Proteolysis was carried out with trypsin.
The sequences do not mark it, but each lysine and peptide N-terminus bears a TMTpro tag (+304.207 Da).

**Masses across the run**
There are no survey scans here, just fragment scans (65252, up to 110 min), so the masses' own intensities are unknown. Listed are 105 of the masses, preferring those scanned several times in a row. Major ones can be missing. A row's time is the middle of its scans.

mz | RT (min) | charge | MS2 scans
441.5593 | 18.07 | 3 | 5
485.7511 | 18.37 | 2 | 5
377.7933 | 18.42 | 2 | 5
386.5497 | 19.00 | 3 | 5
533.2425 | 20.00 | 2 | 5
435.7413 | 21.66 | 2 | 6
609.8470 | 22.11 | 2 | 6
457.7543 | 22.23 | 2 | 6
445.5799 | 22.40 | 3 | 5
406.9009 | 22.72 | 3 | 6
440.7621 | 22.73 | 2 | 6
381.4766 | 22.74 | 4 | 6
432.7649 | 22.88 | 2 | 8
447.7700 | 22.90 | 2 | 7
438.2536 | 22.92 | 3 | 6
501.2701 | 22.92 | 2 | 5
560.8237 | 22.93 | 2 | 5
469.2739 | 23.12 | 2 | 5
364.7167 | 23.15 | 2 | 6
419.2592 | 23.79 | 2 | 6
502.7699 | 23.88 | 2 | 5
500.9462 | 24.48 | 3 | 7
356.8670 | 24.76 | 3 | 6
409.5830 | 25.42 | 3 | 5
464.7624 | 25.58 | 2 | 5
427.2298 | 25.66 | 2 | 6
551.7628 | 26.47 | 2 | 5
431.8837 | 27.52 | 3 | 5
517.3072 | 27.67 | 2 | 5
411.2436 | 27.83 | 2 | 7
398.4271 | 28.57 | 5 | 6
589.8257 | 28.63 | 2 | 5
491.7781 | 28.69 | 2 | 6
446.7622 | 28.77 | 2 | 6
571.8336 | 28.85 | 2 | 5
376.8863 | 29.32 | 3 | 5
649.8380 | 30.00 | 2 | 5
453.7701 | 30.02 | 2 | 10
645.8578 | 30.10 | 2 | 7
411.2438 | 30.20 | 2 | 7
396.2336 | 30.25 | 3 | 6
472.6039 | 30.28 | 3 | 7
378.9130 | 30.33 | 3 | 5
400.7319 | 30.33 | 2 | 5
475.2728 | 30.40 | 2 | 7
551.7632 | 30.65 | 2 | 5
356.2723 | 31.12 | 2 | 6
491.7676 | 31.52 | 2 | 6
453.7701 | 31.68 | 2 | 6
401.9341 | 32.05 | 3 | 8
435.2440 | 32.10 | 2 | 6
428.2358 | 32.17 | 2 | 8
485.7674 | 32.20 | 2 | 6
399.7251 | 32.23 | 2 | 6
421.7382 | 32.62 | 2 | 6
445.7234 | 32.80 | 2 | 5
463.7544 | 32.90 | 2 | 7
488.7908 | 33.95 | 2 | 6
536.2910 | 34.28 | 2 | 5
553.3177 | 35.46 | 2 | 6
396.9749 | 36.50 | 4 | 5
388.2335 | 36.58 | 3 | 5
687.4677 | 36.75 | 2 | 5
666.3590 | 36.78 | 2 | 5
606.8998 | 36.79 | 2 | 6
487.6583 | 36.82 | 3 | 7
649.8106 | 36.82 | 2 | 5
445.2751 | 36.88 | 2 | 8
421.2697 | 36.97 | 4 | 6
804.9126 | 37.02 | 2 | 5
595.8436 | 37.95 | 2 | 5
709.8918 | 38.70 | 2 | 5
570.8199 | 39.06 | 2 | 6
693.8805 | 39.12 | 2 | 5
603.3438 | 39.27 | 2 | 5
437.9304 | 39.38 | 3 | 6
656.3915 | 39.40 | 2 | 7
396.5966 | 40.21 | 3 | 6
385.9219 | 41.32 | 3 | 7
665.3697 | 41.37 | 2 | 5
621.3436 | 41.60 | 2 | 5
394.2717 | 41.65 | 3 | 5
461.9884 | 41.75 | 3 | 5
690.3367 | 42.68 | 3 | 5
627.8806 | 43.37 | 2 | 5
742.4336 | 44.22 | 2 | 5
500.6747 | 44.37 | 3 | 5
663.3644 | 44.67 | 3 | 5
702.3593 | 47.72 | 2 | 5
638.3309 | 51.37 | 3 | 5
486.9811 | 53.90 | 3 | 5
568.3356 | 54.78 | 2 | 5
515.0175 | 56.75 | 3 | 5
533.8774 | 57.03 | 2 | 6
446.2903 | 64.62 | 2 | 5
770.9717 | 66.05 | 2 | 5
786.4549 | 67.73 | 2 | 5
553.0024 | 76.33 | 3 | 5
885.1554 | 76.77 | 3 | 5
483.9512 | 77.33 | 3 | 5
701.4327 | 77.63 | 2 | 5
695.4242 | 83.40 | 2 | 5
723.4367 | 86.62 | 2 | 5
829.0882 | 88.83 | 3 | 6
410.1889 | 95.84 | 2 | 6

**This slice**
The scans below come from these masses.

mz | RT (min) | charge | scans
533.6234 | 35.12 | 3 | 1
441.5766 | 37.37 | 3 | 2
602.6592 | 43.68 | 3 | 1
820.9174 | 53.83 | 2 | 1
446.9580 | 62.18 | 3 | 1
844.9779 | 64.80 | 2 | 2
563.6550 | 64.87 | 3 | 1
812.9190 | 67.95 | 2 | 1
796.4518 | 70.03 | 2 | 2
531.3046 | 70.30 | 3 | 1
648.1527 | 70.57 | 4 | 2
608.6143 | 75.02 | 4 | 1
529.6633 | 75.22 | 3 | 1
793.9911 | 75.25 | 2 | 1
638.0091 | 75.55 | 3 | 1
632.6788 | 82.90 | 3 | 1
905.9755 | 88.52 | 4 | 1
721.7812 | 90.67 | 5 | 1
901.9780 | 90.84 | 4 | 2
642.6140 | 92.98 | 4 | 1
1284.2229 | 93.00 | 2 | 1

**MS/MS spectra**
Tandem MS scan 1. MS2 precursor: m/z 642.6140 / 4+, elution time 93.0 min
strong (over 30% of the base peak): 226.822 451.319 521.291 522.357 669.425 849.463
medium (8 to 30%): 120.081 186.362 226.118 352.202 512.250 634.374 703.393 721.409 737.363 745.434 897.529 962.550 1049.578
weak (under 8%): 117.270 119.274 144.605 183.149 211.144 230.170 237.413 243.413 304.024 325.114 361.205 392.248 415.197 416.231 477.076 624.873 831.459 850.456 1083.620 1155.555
Interpretation: SELSQLSPQPLWDIFAK 99%
Peak labels: {"451.32": "y1", "522.36": "y2", "669.43": "y3", "897.53": "y5", "1083.62": "y6", "392.25": "b1", "521.29": "b2", "634.37": "b3", "721.41": "b4", "849.46": "b5", "962.55": "b6", "1049.58": "b7", "703.39": "b4-H2O", "831.46": "b5-H2O", "183.15": "int PL-CO", "211.14": "int PL", "226.12": "int PQ", "415.20": "int LWD", "512.25": "int PLWD", "737.36": "int PQPLWD", "120.08": "immonium F"}

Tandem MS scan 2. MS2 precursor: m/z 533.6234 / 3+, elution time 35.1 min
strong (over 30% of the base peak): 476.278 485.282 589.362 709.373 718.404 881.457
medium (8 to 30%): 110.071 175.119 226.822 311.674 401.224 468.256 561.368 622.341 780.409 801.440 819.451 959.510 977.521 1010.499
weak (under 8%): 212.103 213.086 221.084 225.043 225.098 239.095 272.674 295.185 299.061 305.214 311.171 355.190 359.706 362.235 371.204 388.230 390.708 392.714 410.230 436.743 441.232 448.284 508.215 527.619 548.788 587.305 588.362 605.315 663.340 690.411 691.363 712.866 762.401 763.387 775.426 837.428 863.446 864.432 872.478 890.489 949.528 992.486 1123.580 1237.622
Interpretation: GNLETASHPNVR 99%
Peak labels: {"175.12": "y1", "388.23": "y3", "485.28": "y4", "622.34": "y5", "311.67": "y5(2+)", "709.37": "y6", "355.19": "y6(2+)", "780.41": "y7", "390.71": "y7(2+)", "881.46": "y8", "441.23": "y8(2+)", "1010.50": "y9", "1123.58": "y10", "1237.62": "y11", "362.24": "b1", "476.28": "b2", "589.36": "b3", "718.40": "b4", "819.45": "b5", "890.49": "b6", "977.52": "b7", "663.34": "b10(2+)", "371.20": "y3-NH3", "468.26": "y4-NH3", "605.32": "y5-NH3", "691.36": "y6-H2O", "762.40": "y7-H2O", "763.39": "y7-NH3", "863.45": "y8-H2O", "864.43": "y8-NH3", "992.49": "y9-H2O", "801.44": "b5-H2O", "872.48": "b6-H2O", "959.51": "b7-H2O", "548.79": "b8-H2O(2+)", "448.28": "a2", "561.37": "a3", "690.41": "a4", "949.53": "a7", "527.62": "p-H2O(3+)", "212.10": "int PN", "225.10": "int SH", "311.17": "int PNV", "110.07": "immonium H", "305.21": "intact tag"}

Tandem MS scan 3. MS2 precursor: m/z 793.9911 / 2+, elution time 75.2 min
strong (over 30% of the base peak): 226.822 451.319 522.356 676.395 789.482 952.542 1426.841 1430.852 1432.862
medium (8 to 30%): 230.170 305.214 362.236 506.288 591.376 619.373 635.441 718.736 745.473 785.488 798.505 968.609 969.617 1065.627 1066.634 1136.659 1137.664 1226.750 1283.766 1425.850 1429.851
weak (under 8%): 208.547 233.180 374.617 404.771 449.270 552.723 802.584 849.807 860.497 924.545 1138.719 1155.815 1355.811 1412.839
Interpretation: GSGLGLYLAK 99%
Peak labels: {"451.32": "y1", "522.36": "y2", "635.44": "y3", "798.51": "y4", "968.61": "y6", "1138.72": "y8", "362.24": "b1", "449.27": "b2", "506.29": "b3", "619.37": "b4", "676.40": "b5", "789.48": "b6", "952.54": "b7", "1065.63": "b8", "1136.66": "b9", "591.38": "a4", "924.55": "a7", "305.21": "intact tag", "969.62": "y6 iso1"}

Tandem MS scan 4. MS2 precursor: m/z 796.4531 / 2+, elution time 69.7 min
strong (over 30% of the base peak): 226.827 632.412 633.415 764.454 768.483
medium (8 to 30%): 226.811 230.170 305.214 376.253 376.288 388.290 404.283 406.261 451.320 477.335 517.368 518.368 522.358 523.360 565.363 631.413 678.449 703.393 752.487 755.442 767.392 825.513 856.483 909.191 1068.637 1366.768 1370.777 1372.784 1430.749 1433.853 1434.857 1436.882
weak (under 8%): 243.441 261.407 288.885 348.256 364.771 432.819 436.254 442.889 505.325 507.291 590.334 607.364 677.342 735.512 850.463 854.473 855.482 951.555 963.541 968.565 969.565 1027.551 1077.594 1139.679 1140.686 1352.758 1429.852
Interpretation: TVM[Oxidation]DFLNK 90%
Peak labels: {"451.32": "y1", "565.36": "y2", "678.45": "y3", "825.51": "y4", "406.26": "b1", "505.33": "b2", "767.39": "b4", "1027.55": "b6", "703.39": "b4-CH4SO", "850.46": "b5-CH4SO", "963.54": "b6-CH4SO", "1077.59": "b7-CH4SO", "477.34": "a2", "764.45": "p-CH4SO(2+)", "305.21": "intact tag"}

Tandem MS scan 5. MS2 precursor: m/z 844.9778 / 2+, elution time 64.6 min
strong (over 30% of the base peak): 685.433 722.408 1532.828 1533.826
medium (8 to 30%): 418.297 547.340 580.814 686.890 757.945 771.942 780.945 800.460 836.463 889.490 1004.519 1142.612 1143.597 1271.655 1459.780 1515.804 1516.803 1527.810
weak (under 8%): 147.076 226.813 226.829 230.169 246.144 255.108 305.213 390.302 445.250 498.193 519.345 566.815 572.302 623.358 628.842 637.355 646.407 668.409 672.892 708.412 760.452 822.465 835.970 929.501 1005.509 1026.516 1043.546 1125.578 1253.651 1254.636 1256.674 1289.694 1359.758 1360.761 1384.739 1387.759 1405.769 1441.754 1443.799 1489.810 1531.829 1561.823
Interpretation: LEVNEDRIVAVQ 99%
Peak labels: {"147.08": "y1", "246.14": "y2", "685.43": "y6", "800.46": "y7", "929.50": "y8", "1043.55": "y9", "1142.61": "y10", "1271.66": "y11", "418.30": "b1", "547.34": "b2", "646.41": "b3", "760.45": "b4", "889.49": "b5", "1004.52": "b6", "580.81": "b7(2+)", "637.36": "b8(2+)", "686.89": "b9(2+)", "1443.80": "b10", "722.41": "b10(2+)", "771.94": "b11(2+)", "668.41": "y6-NH3", "1026.52": "y9-NH3", "1125.58": "y10-NH3", "1253.65": "y11-H2O", "1254.64": "y11-NH3", "1143.60": "b7-NH3", "572.30": "b7-NH3(2+)", "1256.67": "b8-NH3", "628.84": "b8-NH3(2+)", "390.30": "a1", "519.35": "a2", "835.97": "p-H2O(2+)", "836.46": "p-NH3(2+)", "305.21": "intact tag"}

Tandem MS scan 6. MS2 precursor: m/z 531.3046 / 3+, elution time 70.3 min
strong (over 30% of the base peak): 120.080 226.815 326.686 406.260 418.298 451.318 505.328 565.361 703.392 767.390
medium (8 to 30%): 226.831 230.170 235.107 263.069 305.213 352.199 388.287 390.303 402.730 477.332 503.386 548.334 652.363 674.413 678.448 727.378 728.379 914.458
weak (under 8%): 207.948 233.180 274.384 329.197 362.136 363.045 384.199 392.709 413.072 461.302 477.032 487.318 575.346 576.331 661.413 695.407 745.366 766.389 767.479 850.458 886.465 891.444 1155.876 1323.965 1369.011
The same neutral mass as scan 4, at another charge. Shared peaks include scan 4's b1, b2, b4, y1, y2 and y3.
Interpretation: TVM[Oxidation]DFLNK 99%
Peak labels: {"451.32": "y1", "565.36": "y2", "678.45": "y3", "406.26": "b1", "505.33": "b2", "652.36": "b3", "767.39": "b4", "914.46": "b5", "548.33": "y2-NH3", "661.41": "y3-NH3", "487.32": "b2-H2O", "703.39": "b4-CH4SO", "850.46": "b5-CH4SO", "477.33": "a2", "886.47": "a5", "263.07": "int M[Oxidation]D", "362.14": "int VM[Oxidation]D", "120.08": "immonium F", "305.21": "intact tag"}

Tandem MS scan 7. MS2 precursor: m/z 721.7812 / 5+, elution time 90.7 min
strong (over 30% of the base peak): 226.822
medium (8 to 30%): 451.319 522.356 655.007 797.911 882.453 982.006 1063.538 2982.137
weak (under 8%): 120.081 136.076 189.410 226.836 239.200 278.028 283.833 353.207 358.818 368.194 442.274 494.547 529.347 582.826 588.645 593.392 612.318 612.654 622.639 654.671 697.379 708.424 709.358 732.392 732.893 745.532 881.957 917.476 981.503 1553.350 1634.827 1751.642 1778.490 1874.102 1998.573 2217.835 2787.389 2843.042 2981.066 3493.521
Interpretation: HLPLDFHPMAMPAAQYFEAIALQDAAK 90%
Peak labels: {"451.32": "y1", "522.36": "y2", "593.39": "y3", "708.42": "y4", "442.27": "b1", "582.83": "b7(2+)", "732.39": "b10(2+)", "797.91": "b11(2+)", "881.96": "b13(2+)", "917.48": "b14(2+)", "981.50": "b15(2+)", "654.67": "b15(3+)", "368.19": "int PAAQ", "120.08": "immonium F", "136.08": "immonium Y", "732.89": "b10(2+) iso1", "882.45": "b13(2+) iso1", "982.01": "b15(2+) iso1"}

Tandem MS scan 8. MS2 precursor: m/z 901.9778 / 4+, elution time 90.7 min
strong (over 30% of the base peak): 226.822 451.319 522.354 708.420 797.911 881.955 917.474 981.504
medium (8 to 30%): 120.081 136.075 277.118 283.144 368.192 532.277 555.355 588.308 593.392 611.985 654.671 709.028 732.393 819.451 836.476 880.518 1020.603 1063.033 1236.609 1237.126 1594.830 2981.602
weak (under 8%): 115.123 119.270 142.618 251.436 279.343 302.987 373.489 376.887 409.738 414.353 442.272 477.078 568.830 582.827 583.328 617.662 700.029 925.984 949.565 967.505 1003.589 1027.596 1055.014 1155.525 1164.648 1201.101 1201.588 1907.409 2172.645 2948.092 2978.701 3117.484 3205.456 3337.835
Same neutral mass as scan 7, in a different charge state and at about the same time. Recurring here: scan 7's b13(2+), b14(2+), b15(2+), b15(3+), y1, y2, y3 and y4.
Interpretation: HLPLDFHPMAMPAAQYFEAIALQDAAK 99%
Peak labels: {"451.32": "y1", "522.35": "y2", "593.39": "y3", "708.42": "y4", "836.48": "y5", "949.57": "y6", "1020.60": "y7", "442.27": "b1", "555.36": "b2", "880.52": "b5", "1027.60": "b6", "1164.65": "b7", "582.83": "b7(2+)", "732.39": "b10(2+)", "1594.83": "b11", "797.91": "b11(2+)", "532.28": "b11(3+)", "881.96": "b13(2+)", "588.31": "b13(3+)", "917.47": "b14(2+)", "611.99": "b14(3+)", "981.50": "b15(2+)", "654.67": "b15(3+)", "1063.03": "b16(2+)", "709.03": "b16(3+)", "1201.10": "b18(2+)", "1236.61": "b19(2+)", "819.45": "y5-NH3", "409.74": "y5-H2O(2+)", "277.12": "int FE", "368.19": "int PAAQ", "120.08": "immonium F", "136.08": "immonium Y", "583.33": "b7(2+) iso1"}

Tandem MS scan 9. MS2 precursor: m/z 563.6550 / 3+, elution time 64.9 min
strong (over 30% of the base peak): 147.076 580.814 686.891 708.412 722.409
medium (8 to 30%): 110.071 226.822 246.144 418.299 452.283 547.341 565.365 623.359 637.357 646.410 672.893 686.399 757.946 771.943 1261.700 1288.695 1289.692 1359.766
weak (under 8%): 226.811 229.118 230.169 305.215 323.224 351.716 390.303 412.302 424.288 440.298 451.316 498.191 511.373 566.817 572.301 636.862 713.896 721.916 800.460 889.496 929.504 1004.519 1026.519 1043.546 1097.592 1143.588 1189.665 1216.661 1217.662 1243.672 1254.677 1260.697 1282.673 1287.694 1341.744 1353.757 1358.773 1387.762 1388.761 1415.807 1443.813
The same neutral mass as scan 5, in a different charge state and at about the same time. The peaks in common include that scan's b10, b10(2+), b11(2+), y1, y2, y7, y8 and y9.
Interpretation: LEVNEDRIVAVQ 99%
Peak labels: {"147.08": "y1", "246.14": "y2", "800.46": "y7", "929.50": "y8", "1043.55": "y9", "418.30": "b1", "547.34": "b2", "646.41": "b3", "889.50": "b5", "1004.52": "b6", "580.81": "b7(2+)", "637.36": "b8(2+)", "686.89": "b9(2+)", "1443.81": "b10", "722.41": "b10(2+)", "771.94": "b11(2+)", "229.12": "y2-NH3", "1026.52": "y9-NH3", "1143.59": "b7-NH3", "572.30": "b7-NH3(2+)", "713.90": "b10-NH3(2+)", "390.30": "a1", "1415.81": "a10", "440.30": "int RIVA", "305.22": "intact tag"}

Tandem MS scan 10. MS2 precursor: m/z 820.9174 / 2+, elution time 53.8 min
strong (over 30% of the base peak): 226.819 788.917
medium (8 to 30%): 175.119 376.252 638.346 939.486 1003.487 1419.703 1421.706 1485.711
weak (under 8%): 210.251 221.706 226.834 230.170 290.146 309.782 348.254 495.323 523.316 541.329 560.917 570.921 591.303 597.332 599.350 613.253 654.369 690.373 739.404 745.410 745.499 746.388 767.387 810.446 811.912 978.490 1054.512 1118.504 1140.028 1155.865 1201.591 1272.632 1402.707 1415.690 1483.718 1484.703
Interpretation: AFN[Deamidated]EM[Oxidation]QPIVDR 99%
Peak labels: {"175.12": "y1", "290.15": "y2", "599.35": "y5", "1003.49": "y8", "1118.50": "y9", "376.25": "b1", "523.32": "b2", "638.35": "b3", "767.39": "b4", "810.45": "y7-CH4SO", "939.49": "y8-CH4SO", "1054.51": "y9-CH4SO", "1201.59": "y10-CH4SO", "978.49": "b6-CH4SO", "1402.71": "b10-CH4SO", "348.25": "a1", "495.32": "a2", "788.92": "p-CH4SO(2+)", "811.91": "p-H2O(2+)"}

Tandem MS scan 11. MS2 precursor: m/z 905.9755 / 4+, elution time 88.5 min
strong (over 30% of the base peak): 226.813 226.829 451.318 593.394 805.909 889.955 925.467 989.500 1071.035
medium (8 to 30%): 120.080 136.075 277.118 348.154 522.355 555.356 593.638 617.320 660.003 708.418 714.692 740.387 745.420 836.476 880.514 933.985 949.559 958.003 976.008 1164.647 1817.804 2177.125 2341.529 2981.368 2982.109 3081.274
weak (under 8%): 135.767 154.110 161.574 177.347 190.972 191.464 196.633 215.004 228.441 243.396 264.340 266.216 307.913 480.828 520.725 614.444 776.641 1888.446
Compared with scan 8, the neutral mass is about 15.99 Da heavier. Shared peaks include that scan's b5, b7, y1, y2, y3, y4, y5 and y6. Shifted by that mass, divided by the ion's charge: scan 8's b10(2+) to 740.39, b11(2+) to 805.91, b13(2+) to 889.96, b13(3+) to 593.64, b14(2+) to 925.47.
Interpretation: HLPLDFHPM[Oxidation]AMPAAQYFEAIALQDAAK 95%
Peak labels: {"451.32": "y1", "522.36": "y2", "593.39": "y3", "708.42": "y4", "836.48": "y5", "949.56": "y6", "555.36": "b2", "880.51": "b5", "1164.65": "b7", "740.39": "b10(2+)", "805.91": "b11(2+)", "889.96": "b13(2+)", "593.64": "b13(3+)", "925.47": "b14(2+)", "617.32": "b14(3+)", "989.50": "b15(2+)", "660.00": "b15(3+)", "1071.04": "b16(2+)", "277.12": "int FE", "348.15": "int FEA", "120.08": "immonium F", "136.08": "immonium Y"}

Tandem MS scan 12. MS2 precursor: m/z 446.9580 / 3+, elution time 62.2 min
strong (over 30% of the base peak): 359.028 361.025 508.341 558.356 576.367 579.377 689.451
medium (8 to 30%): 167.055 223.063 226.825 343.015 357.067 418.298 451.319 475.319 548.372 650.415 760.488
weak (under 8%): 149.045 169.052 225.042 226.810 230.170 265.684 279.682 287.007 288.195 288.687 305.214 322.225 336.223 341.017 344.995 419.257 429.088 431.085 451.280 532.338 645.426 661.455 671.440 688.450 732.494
Interpretation: LGTLAAGK 99%
Peak labels: {"451.32": "y1", "508.34": "y2", "579.38": "y3", "650.42": "y4", "418.30": "b1", "475.32": "b2", "576.37": "b3", "689.45": "b4", "760.49": "b5", "558.36": "b3-H2O", "671.44": "b4-H2O", "548.37": "a3", "661.46": "a4", "732.49": "a5", "305.21": "intact tag"}

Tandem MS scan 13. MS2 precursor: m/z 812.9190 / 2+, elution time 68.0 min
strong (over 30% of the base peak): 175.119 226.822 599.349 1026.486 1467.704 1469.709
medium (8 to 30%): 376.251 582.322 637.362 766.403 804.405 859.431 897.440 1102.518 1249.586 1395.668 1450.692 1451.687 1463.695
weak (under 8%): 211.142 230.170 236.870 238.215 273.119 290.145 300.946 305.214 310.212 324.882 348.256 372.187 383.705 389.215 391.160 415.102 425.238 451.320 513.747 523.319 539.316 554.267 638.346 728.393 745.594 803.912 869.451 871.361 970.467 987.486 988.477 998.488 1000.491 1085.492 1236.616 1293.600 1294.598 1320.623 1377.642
Against scan 10, the neutral mass is about 16.00 Da lighter. Recurring here: that scan's b1, b2, y1, y2 and y5. Moved by the same mass: that scan's y9 to 1102.52.
Interpretation: AFNEMQ[Deamidated]PIVDR 99%
Peak labels: {"175.12": "y1", "290.15": "y2", "389.22": "y3", "599.35": "y5", "728.39": "y6", "859.43": "y7", "988.48": "y8", "1102.52": "y9", "1249.59": "y10", "376.25": "b1", "523.32": "b2", "637.36": "b3", "766.40": "b4", "897.44": "b5", "1026.49": "b6", "1236.62": "b8", "273.12": "y2-NH3", "372.19": "y3-NH3", "582.32": "y5-NH3", "970.47": "y8-H2O", "1085.49": "y9-NH3", "348.26": "a1", "869.45": "a5", "998.49": "a6", "803.91": "p-H2O(2+)", "804.41": "p-NH3(2+)", "211.14": "int PI", "310.21": "int PIV", "391.16": "int FNE", "425.24": "int PIVD", "305.21": "intact tag"}

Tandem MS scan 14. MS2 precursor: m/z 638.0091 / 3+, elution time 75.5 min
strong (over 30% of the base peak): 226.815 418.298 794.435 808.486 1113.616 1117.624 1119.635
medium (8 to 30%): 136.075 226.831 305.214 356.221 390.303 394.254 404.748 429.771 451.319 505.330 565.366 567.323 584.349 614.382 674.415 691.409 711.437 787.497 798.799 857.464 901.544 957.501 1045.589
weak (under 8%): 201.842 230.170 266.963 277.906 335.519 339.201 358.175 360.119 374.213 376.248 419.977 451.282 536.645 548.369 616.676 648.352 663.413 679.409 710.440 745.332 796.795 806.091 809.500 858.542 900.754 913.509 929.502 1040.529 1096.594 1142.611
Interpretation: LFNDYM[Oxidation]PPYK 99%
Peak labels: {"451.32": "y1", "614.38": "y2", "711.44": "y3", "356.22": "y3(2+)", "808.49": "y4", "404.75": "y4(2+)", "418.30": "b1", "565.37": "b2", "679.41": "b3", "794.44": "b4", "957.50": "b5", "1040.53": "b6-CH4SO", "390.30": "a1", "929.50": "a5", "616.68": "p-CH4SO(3+)", "358.18": "int PPY", "136.08": "immonium Y", "305.21": "intact tag"}

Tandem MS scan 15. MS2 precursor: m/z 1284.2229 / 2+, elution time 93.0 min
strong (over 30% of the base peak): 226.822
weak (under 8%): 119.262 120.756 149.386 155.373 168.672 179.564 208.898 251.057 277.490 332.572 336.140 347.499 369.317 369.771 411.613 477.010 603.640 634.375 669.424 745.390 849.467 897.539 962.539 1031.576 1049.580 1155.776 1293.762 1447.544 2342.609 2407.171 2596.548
The same neutral mass as scan 1, in a different charge state and at about the same time. Recurring here: that scan's b3, b5, b6, b7, y3 and y5.
Interpretation: SELSQLSPQPLWDIFAK 90%
Peak labels: {"669.42": "y3", "897.54": "y5", "1293.76": "y8", "634.38": "b3", "849.47": "b5", "962.54": "b6", "1049.58": "b7", "1031.58": "b7-H2O"}

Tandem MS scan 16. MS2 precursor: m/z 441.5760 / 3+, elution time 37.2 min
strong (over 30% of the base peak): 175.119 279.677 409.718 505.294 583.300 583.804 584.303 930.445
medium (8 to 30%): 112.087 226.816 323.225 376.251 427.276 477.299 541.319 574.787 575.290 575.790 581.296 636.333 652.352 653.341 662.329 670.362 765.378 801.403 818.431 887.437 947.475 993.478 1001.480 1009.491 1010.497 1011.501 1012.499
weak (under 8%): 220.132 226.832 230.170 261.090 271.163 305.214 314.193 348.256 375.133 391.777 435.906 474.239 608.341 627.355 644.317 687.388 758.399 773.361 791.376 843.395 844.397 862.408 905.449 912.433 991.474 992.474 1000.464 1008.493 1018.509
Interpretation: AEMENLRR 99%
Peak labels: {"175.12": "y1", "279.68": "y4(2+)", "687.39": "y5", "818.43": "y6", "409.72": "y6(2+)", "947.48": "y7", "474.24": "y7(2+)", "376.25": "b1", "505.29": "b2", "636.33": "b3", "765.38": "b4", "314.19": "y2-NH3", "427.28": "y3-NH3", "541.32": "y4-NH3", "271.16": "y4-NH3(2+)", "670.36": "y5-NH3", "801.40": "y6-NH3", "930.45": "y7-NH3", "348.26": "a1", "477.30": "a2", "608.34": "a3", "435.91": "p-NH3(3+)", "261.09": "int EM", "375.13": "int MEN", "112.09": "immonium R-NH3", "305.21": "intact tag"}

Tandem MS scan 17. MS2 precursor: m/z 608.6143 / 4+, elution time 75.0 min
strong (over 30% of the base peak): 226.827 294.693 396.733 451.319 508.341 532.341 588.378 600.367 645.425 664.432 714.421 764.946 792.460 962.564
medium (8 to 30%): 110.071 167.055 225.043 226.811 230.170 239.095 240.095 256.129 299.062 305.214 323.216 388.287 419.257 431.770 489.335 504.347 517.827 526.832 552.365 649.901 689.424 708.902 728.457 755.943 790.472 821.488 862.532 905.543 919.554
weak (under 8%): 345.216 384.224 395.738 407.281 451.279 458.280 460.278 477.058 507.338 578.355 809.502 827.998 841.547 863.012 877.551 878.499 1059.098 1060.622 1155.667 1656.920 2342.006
Interpretation: IDKSFVETLTTHK 99%
Peak labels: {"451.32": "y1", "588.38": "y2", "294.69": "y2(2+)", "689.42": "y3", "345.22": "y3(2+)", "790.47": "y4", "395.74": "y4(2+)", "526.83": "b4(2+)", "600.37": "b5(2+)", "649.90": "b6(2+)", "714.42": "b7(2+)", "764.95": "b8(2+)", "821.49": "b9(2+)", "517.83": "b4-H2O(2+)", "755.94": "b8-H2O(2+)", "863.01": "b10-H2O(2+)", "110.07": "immonium H", "305.21": "intact tag"}
Looks chimeric with: NILM[Oxidation]IGPTGVGK (3+), giving y2 508.34, b2 532.34, b3 645.43, y4 664.43, b4 792.46, y6 862.53, b5 905.54, y7 919.55, b6 962.56

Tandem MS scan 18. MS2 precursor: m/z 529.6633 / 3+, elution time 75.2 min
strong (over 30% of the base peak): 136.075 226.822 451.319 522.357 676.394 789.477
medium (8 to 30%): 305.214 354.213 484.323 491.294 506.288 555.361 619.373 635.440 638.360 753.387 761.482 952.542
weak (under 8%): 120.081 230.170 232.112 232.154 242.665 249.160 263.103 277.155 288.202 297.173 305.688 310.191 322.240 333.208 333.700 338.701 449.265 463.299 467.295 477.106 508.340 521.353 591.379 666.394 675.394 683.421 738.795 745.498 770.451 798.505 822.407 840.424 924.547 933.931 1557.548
Same neutral mass as scan 3, in a different charge state and at about the same time. Shared peaks include that scan's b4, b5, b6, b7, y1, y2, y3 and y4.
Interpretation: GSGLGLYLAK 99%
Peak labels: {"451.32": "y1", "522.36": "y2", "635.44": "y3", "798.51": "y4", "449.27": "b2", "506.29": "b3", "619.37": "b4", "676.39": "b5", "789.48": "b6", "952.54": "b7", "591.38": "a4", "761.48": "a6", "924.55": "a7", "249.16": "int LY-CO", "277.16": "int LY", "136.08": "immonium Y", "305.21": "intact tag"}

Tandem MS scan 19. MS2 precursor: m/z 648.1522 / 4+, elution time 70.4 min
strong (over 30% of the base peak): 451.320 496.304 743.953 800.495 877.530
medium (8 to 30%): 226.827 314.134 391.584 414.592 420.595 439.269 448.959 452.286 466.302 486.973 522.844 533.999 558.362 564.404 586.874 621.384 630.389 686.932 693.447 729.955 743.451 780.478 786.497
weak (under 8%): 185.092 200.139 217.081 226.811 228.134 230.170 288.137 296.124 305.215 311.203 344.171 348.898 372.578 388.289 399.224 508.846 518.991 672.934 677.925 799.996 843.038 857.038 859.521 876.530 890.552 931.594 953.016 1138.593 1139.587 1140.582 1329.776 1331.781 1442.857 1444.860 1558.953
Interpretation: KGHIAGSINLLPSEIK 99%
Peak labels: {"451.32": "y1", "564.40": "y2", "693.45": "y3", "780.48": "y4", "877.53": "y5", "439.27": "y5(2+)", "931.59": "b3", "466.30": "b3(2+)", "311.20": "b3(3+)", "522.84": "b4(2+)", "348.90": "b4(3+)", "558.36": "b5(2+)", "372.58": "b5(3+)", "586.87": "b6(2+)", "391.58": "b6(3+)", "630.39": "b7(2+)", "420.60": "b7(3+)", "686.93": "b8(2+)", "743.95": "b9(2+)", "496.30": "b9(3+)", "800.50": "b10(2+)", "534.00": "b10(3+)", "857.04": "b11(2+)", "859.52": "y5-H2O", "621.38": "b7-H2O(2+)", "677.93": "b8-H2O(2+)", "185.09": "int PS", "200.14": "int IN-CO", "217.08": "int SE", "228.13": "int IN", "296.12": "int PSE-H2O", "314.13": "int PSE", "305.22": "intact tag"}

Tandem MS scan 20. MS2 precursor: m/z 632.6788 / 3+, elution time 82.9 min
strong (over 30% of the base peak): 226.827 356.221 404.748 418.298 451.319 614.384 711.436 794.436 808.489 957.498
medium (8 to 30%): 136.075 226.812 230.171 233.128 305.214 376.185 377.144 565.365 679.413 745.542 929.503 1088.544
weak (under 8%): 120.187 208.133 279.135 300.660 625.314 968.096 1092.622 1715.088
Relative to scan 14, this peptide measures about 15.99 Da lighter. Shared peaks include that scan's b4, b5, y1, y2, y3, y3(2+), y4 and y4(2+).
Interpretation: LFNDYMPPYK 99%
Peak labels: {"451.32": "y1", "614.38": "y2", "711.44": "y3", "356.22": "y3(2+)", "808.49": "y4", "404.75": "y4(2+)", "418.30": "b1", "565.37": "b2", "679.41": "b3", "794.44": "b4", "957.50": "b5", "1088.54": "b6", "929.50": "a5", "377.14": "int FND", "136.08": "immonium Y", "305.21": "intact tag"}

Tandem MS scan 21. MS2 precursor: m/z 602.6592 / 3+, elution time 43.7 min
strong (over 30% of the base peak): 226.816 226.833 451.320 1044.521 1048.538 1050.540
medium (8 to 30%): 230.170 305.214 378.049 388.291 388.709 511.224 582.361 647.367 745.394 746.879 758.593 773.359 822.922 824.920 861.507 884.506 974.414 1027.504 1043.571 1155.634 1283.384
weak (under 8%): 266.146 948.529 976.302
Interpretation: no peptide assigned

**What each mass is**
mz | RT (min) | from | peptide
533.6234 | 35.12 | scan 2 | GNLETASHPNVR
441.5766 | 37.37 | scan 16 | AEMENLRR
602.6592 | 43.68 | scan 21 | unlabelled
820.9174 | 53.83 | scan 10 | AFN[Deamidated]EM[Oxidation]QPIVDR
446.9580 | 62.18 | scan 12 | LGTLAAGK
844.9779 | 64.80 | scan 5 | LEVNEDRIVAVQ
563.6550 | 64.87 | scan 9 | LEVNEDRIVAVQ
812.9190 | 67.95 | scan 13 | AFNEMQ[Deamidated]PIVDR
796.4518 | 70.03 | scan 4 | TVM[Oxidation]DFLNK
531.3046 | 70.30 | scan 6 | TVM[Oxidation]DFLNK
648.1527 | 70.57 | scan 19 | KGHIAGSINLLPSEIK
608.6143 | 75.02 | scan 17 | IDKSFVETLTTHK
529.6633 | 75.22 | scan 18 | GSGLGLYLAK
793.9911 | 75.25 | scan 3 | GSGLGLYLAK
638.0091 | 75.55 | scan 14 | LFNDYM[Oxidation]PPYK
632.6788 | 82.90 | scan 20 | LFNDYMPPYK
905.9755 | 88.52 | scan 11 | HLPLDFHPM[Oxidation]AMPAAQYFEAIALQDAAK
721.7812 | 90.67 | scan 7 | HLPLDFHPMAMPAAQYFEAIALQDAAK
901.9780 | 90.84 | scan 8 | HLPLDFHPMAMPAAQYFEAIALQDAAK
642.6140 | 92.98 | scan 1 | SELSQLSPQPLWDIFAK
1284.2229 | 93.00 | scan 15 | SELSQLSPQPLWDIFAK